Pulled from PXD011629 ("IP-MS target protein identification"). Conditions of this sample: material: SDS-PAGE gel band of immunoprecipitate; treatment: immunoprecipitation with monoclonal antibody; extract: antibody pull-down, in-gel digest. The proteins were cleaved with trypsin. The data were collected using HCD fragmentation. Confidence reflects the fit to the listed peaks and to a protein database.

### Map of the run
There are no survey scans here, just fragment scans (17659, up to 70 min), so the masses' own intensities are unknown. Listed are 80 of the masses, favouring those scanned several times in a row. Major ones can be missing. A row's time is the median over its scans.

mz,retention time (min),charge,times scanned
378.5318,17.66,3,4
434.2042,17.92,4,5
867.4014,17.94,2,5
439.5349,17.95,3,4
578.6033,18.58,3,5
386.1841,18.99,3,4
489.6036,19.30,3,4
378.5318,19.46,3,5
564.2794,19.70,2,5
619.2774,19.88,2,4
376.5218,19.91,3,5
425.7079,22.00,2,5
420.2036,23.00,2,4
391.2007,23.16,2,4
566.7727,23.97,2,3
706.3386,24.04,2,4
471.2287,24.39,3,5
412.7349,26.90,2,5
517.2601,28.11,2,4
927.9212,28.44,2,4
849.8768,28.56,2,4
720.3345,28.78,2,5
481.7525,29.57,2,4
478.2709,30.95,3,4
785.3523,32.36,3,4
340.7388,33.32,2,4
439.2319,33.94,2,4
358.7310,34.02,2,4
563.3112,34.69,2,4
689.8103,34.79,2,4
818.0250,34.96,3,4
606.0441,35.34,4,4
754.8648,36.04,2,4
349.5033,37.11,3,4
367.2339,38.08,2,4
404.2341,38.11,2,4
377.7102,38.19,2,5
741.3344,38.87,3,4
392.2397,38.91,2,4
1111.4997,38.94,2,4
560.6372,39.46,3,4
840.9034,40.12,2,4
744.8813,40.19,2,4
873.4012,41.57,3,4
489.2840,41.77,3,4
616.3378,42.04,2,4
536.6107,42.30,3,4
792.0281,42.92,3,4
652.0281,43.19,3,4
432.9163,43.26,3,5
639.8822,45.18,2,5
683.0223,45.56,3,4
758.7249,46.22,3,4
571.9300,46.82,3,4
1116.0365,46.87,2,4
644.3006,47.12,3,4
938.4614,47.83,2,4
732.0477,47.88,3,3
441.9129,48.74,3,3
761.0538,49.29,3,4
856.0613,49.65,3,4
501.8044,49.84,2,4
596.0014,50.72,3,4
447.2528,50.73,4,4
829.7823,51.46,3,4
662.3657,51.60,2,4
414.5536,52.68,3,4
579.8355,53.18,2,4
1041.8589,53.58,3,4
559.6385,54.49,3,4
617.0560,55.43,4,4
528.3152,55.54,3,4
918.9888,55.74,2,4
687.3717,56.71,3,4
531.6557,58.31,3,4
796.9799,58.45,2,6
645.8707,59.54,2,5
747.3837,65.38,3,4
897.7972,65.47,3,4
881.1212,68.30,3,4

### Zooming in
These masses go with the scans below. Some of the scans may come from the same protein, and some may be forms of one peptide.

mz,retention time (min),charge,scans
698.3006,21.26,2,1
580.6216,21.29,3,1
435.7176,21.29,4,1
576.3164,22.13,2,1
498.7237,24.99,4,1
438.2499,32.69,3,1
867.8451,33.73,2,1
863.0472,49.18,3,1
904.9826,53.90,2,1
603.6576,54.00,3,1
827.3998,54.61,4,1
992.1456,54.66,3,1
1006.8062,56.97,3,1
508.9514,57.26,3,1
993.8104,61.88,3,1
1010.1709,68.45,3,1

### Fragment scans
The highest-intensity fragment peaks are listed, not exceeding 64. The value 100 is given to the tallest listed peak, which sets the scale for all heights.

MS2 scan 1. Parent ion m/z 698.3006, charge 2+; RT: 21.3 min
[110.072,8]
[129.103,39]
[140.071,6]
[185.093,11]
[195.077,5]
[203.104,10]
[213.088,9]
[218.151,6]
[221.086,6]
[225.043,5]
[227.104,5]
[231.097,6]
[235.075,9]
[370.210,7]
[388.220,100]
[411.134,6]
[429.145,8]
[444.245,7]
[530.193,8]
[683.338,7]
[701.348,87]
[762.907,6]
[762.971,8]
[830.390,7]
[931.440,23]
Top candidate: ETSM(ox)TEPSEPGSK, strong, 90%
Protein: G patch domain-containing protein 8 (GPATCH8, Q9UKJ3, Homo sapiens)
Marked peaks: 388.220 [y4]; 701.348 [y7]; 830.390 [y8]; 931.440 [y9]; 231.097 [b2]; 129.103 [y1-H2O]; 370.210 [y4-H2O]; 683.338 [y7-H2O]; 213.088 [b2-H2O]; 203.104 [a2]; 185.093 [internal PS]; 227.104 [internal EP]; 235.075 [internal SM(ox)]

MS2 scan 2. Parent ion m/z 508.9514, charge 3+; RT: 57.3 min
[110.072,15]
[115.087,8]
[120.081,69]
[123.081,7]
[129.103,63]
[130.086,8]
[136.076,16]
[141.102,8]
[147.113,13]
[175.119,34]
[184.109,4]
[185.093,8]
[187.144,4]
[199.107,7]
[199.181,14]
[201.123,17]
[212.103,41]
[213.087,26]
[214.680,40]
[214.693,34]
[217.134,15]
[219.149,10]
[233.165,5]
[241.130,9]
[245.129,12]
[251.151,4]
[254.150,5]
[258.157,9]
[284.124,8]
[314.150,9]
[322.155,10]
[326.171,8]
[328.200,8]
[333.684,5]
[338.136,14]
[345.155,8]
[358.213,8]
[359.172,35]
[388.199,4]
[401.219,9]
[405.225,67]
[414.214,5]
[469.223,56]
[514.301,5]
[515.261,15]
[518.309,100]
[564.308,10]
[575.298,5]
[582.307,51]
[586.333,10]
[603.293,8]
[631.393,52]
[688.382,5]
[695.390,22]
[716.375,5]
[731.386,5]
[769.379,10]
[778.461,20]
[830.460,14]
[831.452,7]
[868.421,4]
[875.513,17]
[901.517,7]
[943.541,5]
Top candidate: VKPNFPFLLFM(ox)R, very strong, 99%
Protein: G patch domain-containing protein 8 (GPATCH8, Q9UKJ3, Homo sapiens)
Marked peaks: 175.119 [y1]; 322.155 [y2]; 469.223 [y3]; 582.307 [y4]; 695.390 [y5]; 586.333 [b5]; 830.460 [b7]; 943.541 [b8]; 258.157 [y2-CH4SO]; 405.225 [y3-CH4SO]; 518.309 [y4-CH4SO]; 631.393 [y5-CH4SO]; 778.461 [y6-CH4SO]; 875.513 [y7-CH4SO]; 333.684 [b6-NH3 2+]; 358.213 [internal PFL]; 359.172 [internal PNF]; 603.293 [internal PNFPF]; 716.375 [internal PNFPFL]; 120.081 [Imm-F]

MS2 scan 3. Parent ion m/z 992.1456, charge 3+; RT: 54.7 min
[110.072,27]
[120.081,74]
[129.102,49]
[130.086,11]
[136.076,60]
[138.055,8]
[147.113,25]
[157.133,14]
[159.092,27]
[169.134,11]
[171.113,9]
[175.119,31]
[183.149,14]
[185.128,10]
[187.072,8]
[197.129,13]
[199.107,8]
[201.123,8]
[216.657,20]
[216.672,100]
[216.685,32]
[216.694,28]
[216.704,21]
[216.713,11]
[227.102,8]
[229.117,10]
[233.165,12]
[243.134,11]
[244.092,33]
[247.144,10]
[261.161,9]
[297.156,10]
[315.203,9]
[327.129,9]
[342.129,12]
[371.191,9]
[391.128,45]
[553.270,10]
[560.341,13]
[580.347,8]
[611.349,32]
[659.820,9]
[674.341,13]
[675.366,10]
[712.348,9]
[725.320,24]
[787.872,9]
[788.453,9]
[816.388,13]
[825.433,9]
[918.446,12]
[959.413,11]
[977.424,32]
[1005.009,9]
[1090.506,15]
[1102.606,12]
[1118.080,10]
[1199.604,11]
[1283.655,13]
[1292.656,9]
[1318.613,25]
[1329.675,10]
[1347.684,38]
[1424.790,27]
Top candidate: DQM(ox)WYEDALASSHPIILYLHGNAGTR, strong, 90%
Protein: Lysophosphatidylserine lipase ABHD12 (ABHD12, Q8N2K0, Homo sapiens)
Marked peaks: 175.119 [y1]; 712.348 [y7]; 825.433 [y8]; 1424.790 [y13]; 1118.080 [y21 2+]; 1199.604 [y22 2+]; 1292.656 [y23 2+]; 244.092 [b2]; 391.128 [b3]; 1283.655 [y23-H2O 2+]; 327.129 [b3-CH4SO]; 371.191 [internal DALA]; 110.072 [Imm-H]; 136.076 [Imm-Y]; 159.092 [Imm-W]

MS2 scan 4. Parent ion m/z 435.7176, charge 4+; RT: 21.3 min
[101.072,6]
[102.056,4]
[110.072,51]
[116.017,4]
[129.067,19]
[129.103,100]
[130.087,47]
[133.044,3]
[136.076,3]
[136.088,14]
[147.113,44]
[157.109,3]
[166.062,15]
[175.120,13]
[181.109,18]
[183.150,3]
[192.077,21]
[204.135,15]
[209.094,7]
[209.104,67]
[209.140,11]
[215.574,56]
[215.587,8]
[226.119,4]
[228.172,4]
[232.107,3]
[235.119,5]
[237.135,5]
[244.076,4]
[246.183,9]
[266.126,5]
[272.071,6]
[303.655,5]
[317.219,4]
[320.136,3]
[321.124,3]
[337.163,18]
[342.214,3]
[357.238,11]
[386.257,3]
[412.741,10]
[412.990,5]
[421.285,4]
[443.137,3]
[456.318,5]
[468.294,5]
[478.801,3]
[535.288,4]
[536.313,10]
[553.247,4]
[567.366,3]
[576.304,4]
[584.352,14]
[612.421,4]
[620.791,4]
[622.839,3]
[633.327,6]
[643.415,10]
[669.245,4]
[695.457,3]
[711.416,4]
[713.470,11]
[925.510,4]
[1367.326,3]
Top candidate: AHQC(cam)GDDDKTRPLVK, very strong, 99%
Protein: Telomerase RNA component interacting RNase (TRIR, Q9BQ61, Homo sapiens)
Marked peaks: 147.113 [y1]; 246.183 [y2]; 456.318 [y4]; 612.421 [y5]; 713.470 [y6]; 357.238 [y6 2+]; 421.285 [y7 2+]; 478.801 [y8 2+]; 536.313 [y9 2+]; 209.104 [b2]; 337.163 [b3]; 669.245 [b6]; 129.103 [y1-H2O]; 130.087 [y1-NH3]; 228.172 [y2-H2O]; 695.457 [y6-H2O]; 320.136 [b3-NH3]; 181.109 [a2]; 266.126 [internal HQ]; 468.294 [internal TRPL]; 101.072 [Imm-Q]; 110.072 [Imm-H]; 133.044 [Imm-C(cam)]

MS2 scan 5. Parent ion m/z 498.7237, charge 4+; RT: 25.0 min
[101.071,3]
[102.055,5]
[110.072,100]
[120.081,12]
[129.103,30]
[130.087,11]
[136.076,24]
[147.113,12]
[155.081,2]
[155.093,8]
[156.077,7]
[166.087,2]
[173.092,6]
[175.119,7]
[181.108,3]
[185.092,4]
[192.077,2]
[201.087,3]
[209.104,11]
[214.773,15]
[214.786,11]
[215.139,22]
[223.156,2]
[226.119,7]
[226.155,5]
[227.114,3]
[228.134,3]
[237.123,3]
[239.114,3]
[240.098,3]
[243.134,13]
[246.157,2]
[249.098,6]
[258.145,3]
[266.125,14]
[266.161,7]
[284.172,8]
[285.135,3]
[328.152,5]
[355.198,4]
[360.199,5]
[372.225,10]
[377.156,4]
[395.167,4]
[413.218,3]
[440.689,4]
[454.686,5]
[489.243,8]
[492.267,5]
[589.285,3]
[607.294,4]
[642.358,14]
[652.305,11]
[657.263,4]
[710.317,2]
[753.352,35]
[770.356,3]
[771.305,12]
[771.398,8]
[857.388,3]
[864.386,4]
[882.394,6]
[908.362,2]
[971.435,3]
Top candidate: HQEFDNHINSYDHAHK, very strong, 99%
Protein: G patch domain-containing protein 8 (GPATCH8, Q9UKJ3, Homo sapiens) (or a close relative)
Marked peaks: 147.113 [y1]; 284.172 [y2]; 492.267 [y4]; 607.294 [y5]; 770.356 [y6]; 857.388 [y7]; 971.435 [y8]; 266.125 [b2]; 395.167 [b3]; 657.263 [b5]; 771.305 [b6]; 908.362 [b7]; 454.686 [b7 2+]; 129.103 [y1-H2O]; 130.087 [y1-NH3]; 266.161 [y2-H2O]; 589.285 [y5-H2O]; 249.098 [b2-NH3]; 377.156 [b3-H2O]; 181.108 [internal HA-CO]; 209.104 [internal HA]; 228.134 [internal IN]; 101.071 [Imm-Q]; 102.055 [Imm-E]; 110.072 [Imm-H]; 120.081 [Imm-F]; 136.076 [Imm-Y]

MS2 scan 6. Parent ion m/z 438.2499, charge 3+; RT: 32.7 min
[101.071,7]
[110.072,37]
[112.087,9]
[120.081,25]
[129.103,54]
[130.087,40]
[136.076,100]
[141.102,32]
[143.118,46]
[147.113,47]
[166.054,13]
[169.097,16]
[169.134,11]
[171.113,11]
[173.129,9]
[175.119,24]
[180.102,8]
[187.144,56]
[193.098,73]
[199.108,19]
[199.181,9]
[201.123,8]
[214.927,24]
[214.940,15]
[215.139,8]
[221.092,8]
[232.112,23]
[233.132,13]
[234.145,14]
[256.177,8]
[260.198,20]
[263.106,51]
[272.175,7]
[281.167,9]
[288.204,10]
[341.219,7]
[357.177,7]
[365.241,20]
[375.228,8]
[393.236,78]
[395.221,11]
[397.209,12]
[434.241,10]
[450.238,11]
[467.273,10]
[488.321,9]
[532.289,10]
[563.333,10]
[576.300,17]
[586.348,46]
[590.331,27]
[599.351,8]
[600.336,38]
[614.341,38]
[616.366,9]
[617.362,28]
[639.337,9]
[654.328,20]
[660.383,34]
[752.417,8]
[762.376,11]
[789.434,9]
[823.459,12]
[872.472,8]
Top candidate: RVHPALDTYIK, very strong, 99%
Protein: Testis-expressed protein 264 (TEX264, Q9Y6I9, Homo sapiens)
Marked peaks: 147.113 [y1]; 260.198 [y2]; 639.337 [y5]; 752.417 [y6]; 823.459 [y7]; 256.177 [b2]; 393.236 [b3]; 281.167 [b5 2+]; 789.434 [b7]; 395.221 [b7 2+]; 129.103 [y1-H2O]; 130.087 [y1-NH3]; 120.081 [b2-NH3 2+]; 375.228 [b3-H2O]; 872.472 [b8-H2O]; 365.241 [a3]; 397.209 [internal PALD]; 110.072 [Imm-H]; 112.087 [Imm-R-NH3]; 136.076 [Imm-Y]

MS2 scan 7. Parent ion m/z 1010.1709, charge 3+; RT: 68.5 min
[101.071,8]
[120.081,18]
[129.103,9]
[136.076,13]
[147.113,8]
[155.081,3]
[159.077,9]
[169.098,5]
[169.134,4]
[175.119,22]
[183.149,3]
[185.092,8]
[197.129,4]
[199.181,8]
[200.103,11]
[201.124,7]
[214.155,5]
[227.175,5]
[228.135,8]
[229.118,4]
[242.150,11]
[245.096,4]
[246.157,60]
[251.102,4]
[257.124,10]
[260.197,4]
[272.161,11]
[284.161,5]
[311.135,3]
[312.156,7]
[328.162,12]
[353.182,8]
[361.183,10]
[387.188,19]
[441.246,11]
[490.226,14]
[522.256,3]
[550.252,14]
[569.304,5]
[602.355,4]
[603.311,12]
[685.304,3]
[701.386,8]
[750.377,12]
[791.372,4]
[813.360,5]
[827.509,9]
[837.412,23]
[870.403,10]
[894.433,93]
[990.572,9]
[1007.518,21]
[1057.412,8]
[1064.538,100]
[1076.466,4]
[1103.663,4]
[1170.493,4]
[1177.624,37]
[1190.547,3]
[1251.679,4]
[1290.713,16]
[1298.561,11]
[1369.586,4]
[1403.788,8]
Top candidate: SAIDYSDSAM(ox)LQAQQLLLGLGSFLEDAR, very strong, 99%
Protein: Probable cysteine--tRNA ligase, mitochondrial (CARS2, Q9HA77, Homo sapiens)
Marked peaks: 175.119 [y1]; 246.157 [y2]; 361.183 [y3]; 490.226 [y4]; 603.311 [y5]; 750.377 [y6]; 837.412 [y7]; 894.433 [y8]; 1007.518 [y9]; 1064.538 [y10]; 1177.624 [y11]; 1290.713 [y12]; 1403.788 [y13]; 159.077 [b2]; 272.161 [b3]; 387.188 [b4]; 550.252 [b5]; 1057.412 [b10]; 1170.493 [b11]; 1298.561 [b12]; 1369.586 [b13]; 522.256 [a5]; 199.181 [internal LL-CO]; 200.103 [internal QA]; 201.124 [internal ID-CO]; 214.155 [internal LQ-CO]; 227.175 [internal LL]; 228.135 [internal GLG]; 229.118 [internal ID]; 242.150 [internal LQ]; 251.102 [internal YS]; 257.124 [internal QQ]; 328.162 [internal QAQ]; 441.246 [internal LQAQ]; 101.071 [Imm-Q]; 120.081 [Imm-F]; 136.076 [Imm-Y]

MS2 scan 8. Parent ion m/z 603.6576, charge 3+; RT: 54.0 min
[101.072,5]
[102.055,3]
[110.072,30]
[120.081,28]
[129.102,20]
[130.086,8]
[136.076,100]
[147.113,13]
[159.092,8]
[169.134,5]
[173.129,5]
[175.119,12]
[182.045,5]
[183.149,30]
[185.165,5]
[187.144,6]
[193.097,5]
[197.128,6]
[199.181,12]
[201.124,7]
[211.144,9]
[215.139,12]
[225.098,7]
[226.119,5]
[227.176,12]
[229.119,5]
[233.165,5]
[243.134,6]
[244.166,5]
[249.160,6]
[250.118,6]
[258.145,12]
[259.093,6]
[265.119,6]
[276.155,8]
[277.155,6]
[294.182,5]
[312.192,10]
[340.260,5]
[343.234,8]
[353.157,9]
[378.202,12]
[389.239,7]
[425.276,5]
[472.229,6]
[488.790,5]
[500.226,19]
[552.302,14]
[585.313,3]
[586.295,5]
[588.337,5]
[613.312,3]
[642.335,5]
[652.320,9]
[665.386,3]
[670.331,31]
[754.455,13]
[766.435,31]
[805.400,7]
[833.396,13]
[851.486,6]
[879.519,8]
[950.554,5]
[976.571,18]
Top candidate: HSQFIGYPITLYIEK, very weak, 35%; else HSQFIGYPITLYLEK, very weak, 30%; else HSQFLGYPITLYLEK, very weak, 30%
I/L variants: identical fragment masses.
Protein: Heat shock protein HSP 90-beta (HSP90AB1, P08238, Homo sapiens) (or a close relative)
Marked peaks (top candidate): 147.113 [y1]; 276.155 [y2]; 389.239 [y3]; 552.302 [y4]; 665.386 [y5]; 766.435 [y6]; 879.519 [y7]; 976.571 [y8]; 488.790 [y8 2+]; 225.098 [b2]; 353.157 [b3]; 500.226 [b4]; 613.312 [b5]; 670.331 [b6]; 833.396 [b7]; 129.102 [y1-H2O]; 130.086 [y1-NH3]; 258.145 [y2-H2O]; 652.320 [b6-H2O]; 472.229 [a4]; 585.313 [a5]; 642.335 [a6]; 805.400 [a7]; 183.149 [internal PI-CO]; 187.144 [internal IT-CO]; 197.128 [internal IT-H2O]; 211.144 [internal PI]; 215.139 [internal IT]; 243.134 [internal IE]; 249.160 [internal LY-CO]; 277.155 [internal LY]; 294.182 [internal PIT-H2O]; 312.192 [internal PIT]; 378.202 [internal TLY]; 425.276 [internal PITL]; 588.337 [internal PITLY]; 101.072 [Imm-Q]; 102.055 [Imm-E]; 110.072 [Imm-H]; 120.081 [Imm-F]; 136.076 [Imm-Y]

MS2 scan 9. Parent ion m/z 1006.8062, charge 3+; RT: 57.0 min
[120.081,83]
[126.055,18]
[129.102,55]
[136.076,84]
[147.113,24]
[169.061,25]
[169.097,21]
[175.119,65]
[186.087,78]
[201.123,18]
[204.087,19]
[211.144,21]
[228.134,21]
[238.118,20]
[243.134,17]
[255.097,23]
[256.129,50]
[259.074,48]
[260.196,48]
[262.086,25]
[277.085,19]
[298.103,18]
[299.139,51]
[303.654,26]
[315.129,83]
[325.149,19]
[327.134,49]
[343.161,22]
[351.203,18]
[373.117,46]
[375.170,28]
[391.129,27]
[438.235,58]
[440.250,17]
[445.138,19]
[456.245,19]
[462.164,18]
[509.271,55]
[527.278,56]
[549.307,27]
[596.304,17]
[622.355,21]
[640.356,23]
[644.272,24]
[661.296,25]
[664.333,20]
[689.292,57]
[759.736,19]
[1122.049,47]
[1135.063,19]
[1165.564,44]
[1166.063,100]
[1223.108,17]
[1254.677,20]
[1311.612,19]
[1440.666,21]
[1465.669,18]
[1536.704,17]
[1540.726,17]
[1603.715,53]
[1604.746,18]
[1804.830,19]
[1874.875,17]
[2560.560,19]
Top candidate: ANEM(ox)NISPASLASLYEEDFKQDM(ox)AALK, very strong, 99%
Protein: Probable cysteine--tRNA ligase, mitochondrial (CARS2, Q9HA77, Homo sapiens)
Marked peaks: 147.113 [y1]; 260.196 [y2]; 549.307 [y5]; 664.333 [y6]; 1311.612 [y11]; 1440.666 [y12]; 1603.715 [y13]; 1874.875 [y16]; 1122.049 [y20 2+]; 1165.564 [y21 2+]; 186.087 [b2]; 315.129 [b3]; 462.164 [b4]; 689.292 [b6]; 129.102 [y1-H2O]; 1465.669 [y26-NH3 2+]; 169.061 [b2-NH3]; 298.103 [b3-NH3]; 445.138 [b4-NH3]; 661.296 [a6]; 238.118 [internal SPA-H2O]; 256.129 [internal SPA]; 343.161 [internal SPAS]; 373.117 [internal NEM(ox)-H2O]; 375.170 [internal M(ox)NI]; 391.129 [internal NEM(ox)]; 440.250 [internal PASLA]; 527.278 [internal PASLAS]; 120.081 [Imm-F]; 136.076 [Imm-Y]; 1166.063 [y21 2+ isotope]

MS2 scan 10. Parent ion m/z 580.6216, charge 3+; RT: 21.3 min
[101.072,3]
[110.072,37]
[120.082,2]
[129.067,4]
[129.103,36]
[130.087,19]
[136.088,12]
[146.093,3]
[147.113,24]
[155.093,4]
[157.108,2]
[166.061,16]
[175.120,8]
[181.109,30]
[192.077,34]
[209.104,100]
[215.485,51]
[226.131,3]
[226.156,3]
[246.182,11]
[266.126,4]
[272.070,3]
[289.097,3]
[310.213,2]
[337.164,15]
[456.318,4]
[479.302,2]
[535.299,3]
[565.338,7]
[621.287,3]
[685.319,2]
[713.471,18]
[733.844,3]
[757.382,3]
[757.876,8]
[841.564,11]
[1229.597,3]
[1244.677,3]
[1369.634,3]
The same neutral mass as scan 4, in a different charge state and at about the same time. The peaks in common include that scan's b2, b3, y1, y2, y4 and y6.
Top candidate: AHQC(cam)GDDDKTRPLVK, very strong, 99%
Protein: Telomerase RNA component interacting RNase (TRIR, Q9BQ61, Homo sapiens)
Marked peaks: 147.113 [y1]; 246.182 [y2]; 456.318 [y4]; 713.471 [y6]; 841.564 [y7]; 209.104 [b2]; 337.164 [b3]; 129.103 [y1-H2O]; 130.087 [y1-NH3]; 757.382 [y13-H2O 2+]; 757.876 [y13-NH3 2+]; 181.109 [a2]; 266.126 [internal HQ]; 289.097 [internal QC(cam)]; 310.213 [internal PLV]; 101.072 [Imm-Q]; 110.072 [Imm-H]

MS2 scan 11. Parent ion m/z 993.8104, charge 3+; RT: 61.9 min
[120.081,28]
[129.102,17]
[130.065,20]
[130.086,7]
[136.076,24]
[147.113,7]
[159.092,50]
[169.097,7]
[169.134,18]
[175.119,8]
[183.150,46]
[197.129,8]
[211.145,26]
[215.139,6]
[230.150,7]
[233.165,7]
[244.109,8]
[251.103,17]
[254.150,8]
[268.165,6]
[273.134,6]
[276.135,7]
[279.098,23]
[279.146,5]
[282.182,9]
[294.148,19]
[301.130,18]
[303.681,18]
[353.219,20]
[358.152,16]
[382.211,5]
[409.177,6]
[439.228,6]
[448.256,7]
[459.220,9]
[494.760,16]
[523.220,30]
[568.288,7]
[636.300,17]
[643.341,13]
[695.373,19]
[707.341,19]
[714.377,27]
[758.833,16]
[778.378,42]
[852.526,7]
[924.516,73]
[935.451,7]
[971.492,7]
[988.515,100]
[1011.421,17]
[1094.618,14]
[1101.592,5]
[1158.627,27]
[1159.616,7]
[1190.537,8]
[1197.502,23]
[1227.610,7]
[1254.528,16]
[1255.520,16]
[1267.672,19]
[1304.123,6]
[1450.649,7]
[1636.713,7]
Top candidate: DYLM(ox)STHFWGPVANWGLPIAAINDM(ox)K, very strong, 99%
Protein: Mitochondrial pyruvate carrier 1 (MPC1, Q9Y5U8, Homo sapiens)
Marked peaks: 147.113 [y1]; 294.148 [y2]; 409.177 [y3]; 523.220 [y4]; 636.300 [y5]; 707.341 [y6]; 778.378 [y7]; 988.515 [y9]; 494.760 [y9 2+]; 1101.592 [y10]; 1158.627 [y11]; 279.098 [b2]; 1011.421 [b8]; 1197.502 [b9]; 1254.528 [b10]; 1450.649 [b12]; 129.102 [y1-H2O]; 130.086 [y1-NH3]; 230.150 [y2-CH4SO]; 459.220 [y4-CH4SO]; 643.341 [y6-CH4SO]; 714.377 [y7-CH4SO]; 924.516 [y9-CH4SO]; 971.492 [y9-NH3]; 1094.618 [y11-CH4SO]; 251.103 [a2]; 169.134 [internal PV-CO]; 183.150 [internal LP-CO]; 197.129 [internal PV]; 211.145 [internal LP]; 244.109 [internal WG]; 254.150 [internal GPV]; 268.165 [internal PVA]; 273.134 [internal NW-CO]; 282.182 [internal PIA]; 301.130 [internal NW]; 353.219 [internal PIAA]; 358.152 [internal NWG]; 382.211 [internal PVAN]; 568.288 [internal PVANW]; 120.081 [Imm-F]; 136.076 [Imm-Y]; 159.092 [Imm-W]; 1255.520 [b10 isotope]

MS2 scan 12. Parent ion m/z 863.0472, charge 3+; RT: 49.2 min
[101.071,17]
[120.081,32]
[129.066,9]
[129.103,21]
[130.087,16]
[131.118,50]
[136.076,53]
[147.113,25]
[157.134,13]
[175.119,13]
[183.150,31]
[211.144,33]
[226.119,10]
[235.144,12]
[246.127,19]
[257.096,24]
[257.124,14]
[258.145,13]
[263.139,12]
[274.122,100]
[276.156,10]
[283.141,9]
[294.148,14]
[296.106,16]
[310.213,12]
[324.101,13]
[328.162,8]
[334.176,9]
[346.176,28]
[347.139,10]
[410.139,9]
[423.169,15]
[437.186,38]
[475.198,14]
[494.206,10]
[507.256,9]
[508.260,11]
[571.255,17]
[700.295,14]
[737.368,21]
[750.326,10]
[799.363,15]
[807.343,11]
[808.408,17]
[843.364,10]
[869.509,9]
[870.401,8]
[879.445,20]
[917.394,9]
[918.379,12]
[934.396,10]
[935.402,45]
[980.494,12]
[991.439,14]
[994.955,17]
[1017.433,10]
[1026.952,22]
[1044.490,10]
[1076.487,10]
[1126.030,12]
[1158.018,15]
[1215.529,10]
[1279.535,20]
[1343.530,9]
Top candidate: GAQAM(ox)QFGQPLVFDM(diox)AYENYMK, very weak, 30%; else GAQAM(ox)QFGQPLVFDMAYENYM(diox)K, very weak, 5%
Localization is not certain.
Protein: tRNA methyltransferase 10 homolog C (TRMT10C, Q7L0Y3, Homo sapiens), if the peptide is right
Marked peaks (top candidate): 147.113 [y1]; 1343.530 [y10]; 129.066 [b2]; 257.124 [b3]; 328.162 [b4]; 475.198 [b5]; 750.326 [b7]; 807.343 [b8]; 935.402 [b9]; 129.103 [y1-H2O]; 130.087 [y1-NH3]; 917.394 [b9-H2O]; 918.379 [b9-NH3]; 101.071 [a2]; 283.141 [internal GQP]; 310.213 [internal PLV]; 347.139 [internal QAM(ox)]; 423.169 [internal M(ox)QF]; 494.206 [internal AM(ox)QF]; 120.081 [Imm-F]; 136.076 [Imm-Y]

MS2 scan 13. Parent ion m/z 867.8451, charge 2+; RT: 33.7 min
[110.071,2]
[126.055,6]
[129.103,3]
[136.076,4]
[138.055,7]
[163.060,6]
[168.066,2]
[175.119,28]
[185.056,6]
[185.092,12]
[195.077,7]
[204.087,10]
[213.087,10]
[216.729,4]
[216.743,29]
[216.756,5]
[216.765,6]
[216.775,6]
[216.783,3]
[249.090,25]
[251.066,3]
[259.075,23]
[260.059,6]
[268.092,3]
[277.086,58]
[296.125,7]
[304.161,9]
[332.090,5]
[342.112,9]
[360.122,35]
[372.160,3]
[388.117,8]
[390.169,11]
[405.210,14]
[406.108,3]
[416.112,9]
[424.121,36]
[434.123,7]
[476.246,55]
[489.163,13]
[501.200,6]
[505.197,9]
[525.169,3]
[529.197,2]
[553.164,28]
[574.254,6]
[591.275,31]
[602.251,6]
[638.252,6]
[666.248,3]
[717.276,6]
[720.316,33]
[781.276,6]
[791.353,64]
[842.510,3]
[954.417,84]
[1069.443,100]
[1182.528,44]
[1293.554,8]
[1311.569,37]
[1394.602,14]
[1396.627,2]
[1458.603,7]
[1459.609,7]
Top candidate: M(ox)EM(ox)ELDYAEDATER, very strong, 99%
Protein: G patch domain-containing protein 8 (GPATCH8, Q9UKJ3, Homo sapiens)
Marked peaks: 175.119 [y1]; 304.161 [y2]; 405.210 [y3]; 476.246 [y4]; 591.275 [y5]; 720.316 [y6]; 791.353 [y7]; 954.417 [y8]; 1069.443 [y9]; 1182.528 [y10]; 1311.569 [y11]; 1458.603 [y12]; 277.086 [b2]; 424.121 [b3]; 553.164 [b4]; 666.248 [b5]; 781.276 [b6]; 1293.554 [y11-H2O]; 1394.602 [y12-CH4SO]; 213.087 [b2-CH4SO]; 259.075 [b2-H2O]; 360.122 [b3-CH4SO]; 406.108 [b3-H2O]; 489.163 [b4-CH4SO]; 602.251 [b5-CH4SO]; 717.276 [b6-CH4SO]; 249.090 [a2]; 525.169 [a4]; 638.252 [a5]; 372.160 [internal M(ox)EL-H2O]; 390.169 [internal M(ox)EL]; 505.197 [internal M(ox)ELD]; 136.076 [Imm-Y]; 1459.609 [y12 isotope]

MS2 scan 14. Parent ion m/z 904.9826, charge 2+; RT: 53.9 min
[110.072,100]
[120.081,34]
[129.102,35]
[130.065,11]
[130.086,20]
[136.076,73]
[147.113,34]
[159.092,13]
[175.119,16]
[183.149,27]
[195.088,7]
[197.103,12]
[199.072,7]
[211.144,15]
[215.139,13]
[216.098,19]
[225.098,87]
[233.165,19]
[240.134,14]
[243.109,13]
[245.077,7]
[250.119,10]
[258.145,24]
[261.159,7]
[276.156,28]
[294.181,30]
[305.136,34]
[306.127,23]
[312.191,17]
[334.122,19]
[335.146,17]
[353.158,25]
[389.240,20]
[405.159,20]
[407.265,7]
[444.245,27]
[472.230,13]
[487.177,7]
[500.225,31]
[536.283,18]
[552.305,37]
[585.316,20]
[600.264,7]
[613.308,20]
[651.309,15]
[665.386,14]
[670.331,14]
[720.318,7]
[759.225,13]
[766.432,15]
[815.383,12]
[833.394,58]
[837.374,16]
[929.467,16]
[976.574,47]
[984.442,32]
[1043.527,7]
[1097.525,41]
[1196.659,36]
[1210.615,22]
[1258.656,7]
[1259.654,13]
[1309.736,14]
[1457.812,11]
Top candidate: HSQFIGYPITLYIEK, very weak, 35%; else HSQFIGYPITLYLEK, very weak, 30%; else HSQFLGYPITLYLEK, very weak, 30%
I/L variants: identical fragment masses.
Protein: Heat shock protein HSP 90-beta (HSP90AB1, P08238, Homo sapiens) (or a close relative)
Marked peaks (top candidate): 147.113 [y1]; 276.156 [y2]; 389.240 [y3]; 552.305 [y4]; 665.386 [y5]; 766.432 [y6]; 976.574 [y8]; 1196.659 [y10]; 1309.736 [y11]; 225.098 [b2]; 353.158 [b3]; 500.225 [b4]; 613.308 [b5]; 670.331 [b6]; 833.394 [b7]; 1043.527 [b9]; 129.102 [y1-H2O]; 130.086 [y1-NH3]; 258.145 [y2-H2O]; 335.146 [b3-H2O]; 815.383 [b7-H2O]; 197.103 [a2]; 472.230 [a4]; 585.316 [a5]; 183.149 [internal PI-CO]; 211.144 [internal PI]; 215.139 [internal IT]; 216.098 [internal SQ]; 233.165 [internal FI-CO]; 261.159 [internal FI]; 294.181 [internal PIT-H2O]; 312.191 [internal PIT]; 110.072 [Imm-H]; 120.081 [Imm-F]; 136.076 [Imm-Y]

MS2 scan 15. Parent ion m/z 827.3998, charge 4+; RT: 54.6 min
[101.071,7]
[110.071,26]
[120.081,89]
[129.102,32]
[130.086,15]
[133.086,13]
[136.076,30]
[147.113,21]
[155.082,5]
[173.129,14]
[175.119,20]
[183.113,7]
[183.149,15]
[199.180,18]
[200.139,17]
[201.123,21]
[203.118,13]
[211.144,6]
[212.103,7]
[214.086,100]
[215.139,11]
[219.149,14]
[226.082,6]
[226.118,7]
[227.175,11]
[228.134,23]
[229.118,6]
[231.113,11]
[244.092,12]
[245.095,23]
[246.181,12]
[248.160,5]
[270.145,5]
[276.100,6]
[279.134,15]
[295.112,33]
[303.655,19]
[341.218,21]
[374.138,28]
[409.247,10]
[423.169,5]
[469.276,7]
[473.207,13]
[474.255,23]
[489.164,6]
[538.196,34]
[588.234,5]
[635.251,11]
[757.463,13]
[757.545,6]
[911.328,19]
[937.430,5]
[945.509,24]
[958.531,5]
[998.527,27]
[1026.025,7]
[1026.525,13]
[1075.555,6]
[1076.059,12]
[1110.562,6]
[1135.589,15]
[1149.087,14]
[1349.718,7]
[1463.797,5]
Top candidate: FM(ox)QDPM(ox)EVFVDDETKLTLHGLQQYYVK, very strong, 99%
Protein: ATP-dependent RNA helicase DDX39A (DDX39A, O00148, Homo sapiens)
Marked peaks: 147.113 [y1]; 246.181 [y2]; 409.247 [y3]; 998.527 [y8]; 1135.589 [y9]; 1349.718 [y11]; 1026.025 [y17 2+]; 1075.555 [y18 2+]; 1149.087 [y19 2+]; 295.112 [b2]; 423.169 [b3]; 538.196 [b4]; 635.251 [b5]; 911.328 [b7]; 129.102 [y1-H2O]; 130.086 [y1-NH3]; 231.113 [b2-CH4SO]; 374.138 [internal PM(ox)E]; 473.207 [internal PM(ox)EV]; 489.164 [internal DPM(ox)E]; 101.071 [Imm-Q]; 110.071 [Imm-H]; 120.081 [Imm-F]; 136.076 [Imm-Y]; 1026.525 [y17 2+ isotope]; 1076.059 [y18 2+ isotope]

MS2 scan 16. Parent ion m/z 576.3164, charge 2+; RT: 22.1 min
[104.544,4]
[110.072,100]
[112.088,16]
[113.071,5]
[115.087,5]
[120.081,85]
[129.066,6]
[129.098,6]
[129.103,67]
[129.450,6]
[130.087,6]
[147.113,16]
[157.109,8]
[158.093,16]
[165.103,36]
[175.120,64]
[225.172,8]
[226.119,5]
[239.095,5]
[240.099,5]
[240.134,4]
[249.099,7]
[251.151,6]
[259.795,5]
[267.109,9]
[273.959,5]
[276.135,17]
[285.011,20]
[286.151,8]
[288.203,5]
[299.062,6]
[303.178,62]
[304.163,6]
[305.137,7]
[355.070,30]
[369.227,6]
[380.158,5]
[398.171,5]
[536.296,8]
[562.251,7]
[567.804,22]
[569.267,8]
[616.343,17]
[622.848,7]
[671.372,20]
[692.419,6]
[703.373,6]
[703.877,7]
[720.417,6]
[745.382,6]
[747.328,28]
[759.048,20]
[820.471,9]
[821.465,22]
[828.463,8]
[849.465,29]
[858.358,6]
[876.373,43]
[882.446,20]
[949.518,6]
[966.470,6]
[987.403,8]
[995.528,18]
Top candidate: RLHELAEQR, very strong, 99%
Protein: G patch domain-containing protein 8 (GPATCH8, Q9UKJ3, Homo sapiens)
Marked peaks: 175.120 [y1]; 303.178 [y2]; 616.343 [y5]; 745.382 [y6]; 882.446 [y7]; 995.528 [y8]; 536.296 [b4]; 720.417 [b6]; 849.465 [b7]; 157.109 [y1-H2O]; 158.093 [y1-NH3]; 286.151 [y2-NH3]; 692.419 [a6]; 821.465 [a7]; 567.804 [parent-NH3 2+]; 110.072 [Imm-H]; 112.088 [Imm-R-NH3]

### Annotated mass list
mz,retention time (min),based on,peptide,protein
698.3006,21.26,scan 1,ETSM(ox)TEPSEPGSK,GPATCH8
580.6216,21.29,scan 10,AHQC(cam)GDDDKTRPLVK,TRIR
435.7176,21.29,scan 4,AHQC(cam)GDDDKTRPLVK,TRIR
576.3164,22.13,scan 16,RLHELAEQR,GPATCH8
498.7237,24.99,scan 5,HQEFDNHINSYDHAHK,GPATCH8 (or a close relative)
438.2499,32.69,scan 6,RVHPALDTYIK,TEX264
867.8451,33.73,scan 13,M(ox)EM(ox)ELDYAEDATER,GPATCH8
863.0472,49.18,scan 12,GAQAM(ox)QFGQPLVFDM(diox)AYENYMK (only a guess),"TRMT10C, if the peptide is right"
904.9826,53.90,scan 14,HSQFIGYPITLYIEK (I or L uncertain),HSP90AB1 (or a close relative)
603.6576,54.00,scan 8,HSQFIGYPITLYIEK (I or L uncertain),HSP90AB1 (or a close relative)
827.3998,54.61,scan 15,FM(ox)QDPM(ox)EVFVDDETKLTLHGLQQYYVK,DDX39A
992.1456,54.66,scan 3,DQM(ox)WYEDALASSHPIILYLHGNAGTR,ABHD12
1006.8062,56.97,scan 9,ANEM(ox)NISPASLASLYEEDFKQDM(ox)AALK,CARS2
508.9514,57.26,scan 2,VKPNFPFLLFM(ox)R,GPATCH8
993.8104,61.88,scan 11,DYLM(ox)STHFWGPVANWGLPIAAINDM(ox)K,MPC1
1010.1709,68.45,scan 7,SAIDYSDSAM(ox)LQAQQLLLGLGSFLEDAR,CARS2

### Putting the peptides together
- Scans 1, 2, 5, 13 and 16: 5 peptides of G patch domain-containing protein 8 (GPATCH8, Q9UKJ3, Homo sapiens). These scans cover residues 84-97, 148-163, 195-203, 404-415 and 467-479 of its 1502 residues. 1 of the peptides could also come from a close relative.
- Scans 7 and 9: 2 peptides of Probable cysteine--tRNA ligase, mitochondrial (CARS2, Q9HA77, Homo sapiens). These scans cover residues 129-155 and 351-378 of its 564 residues.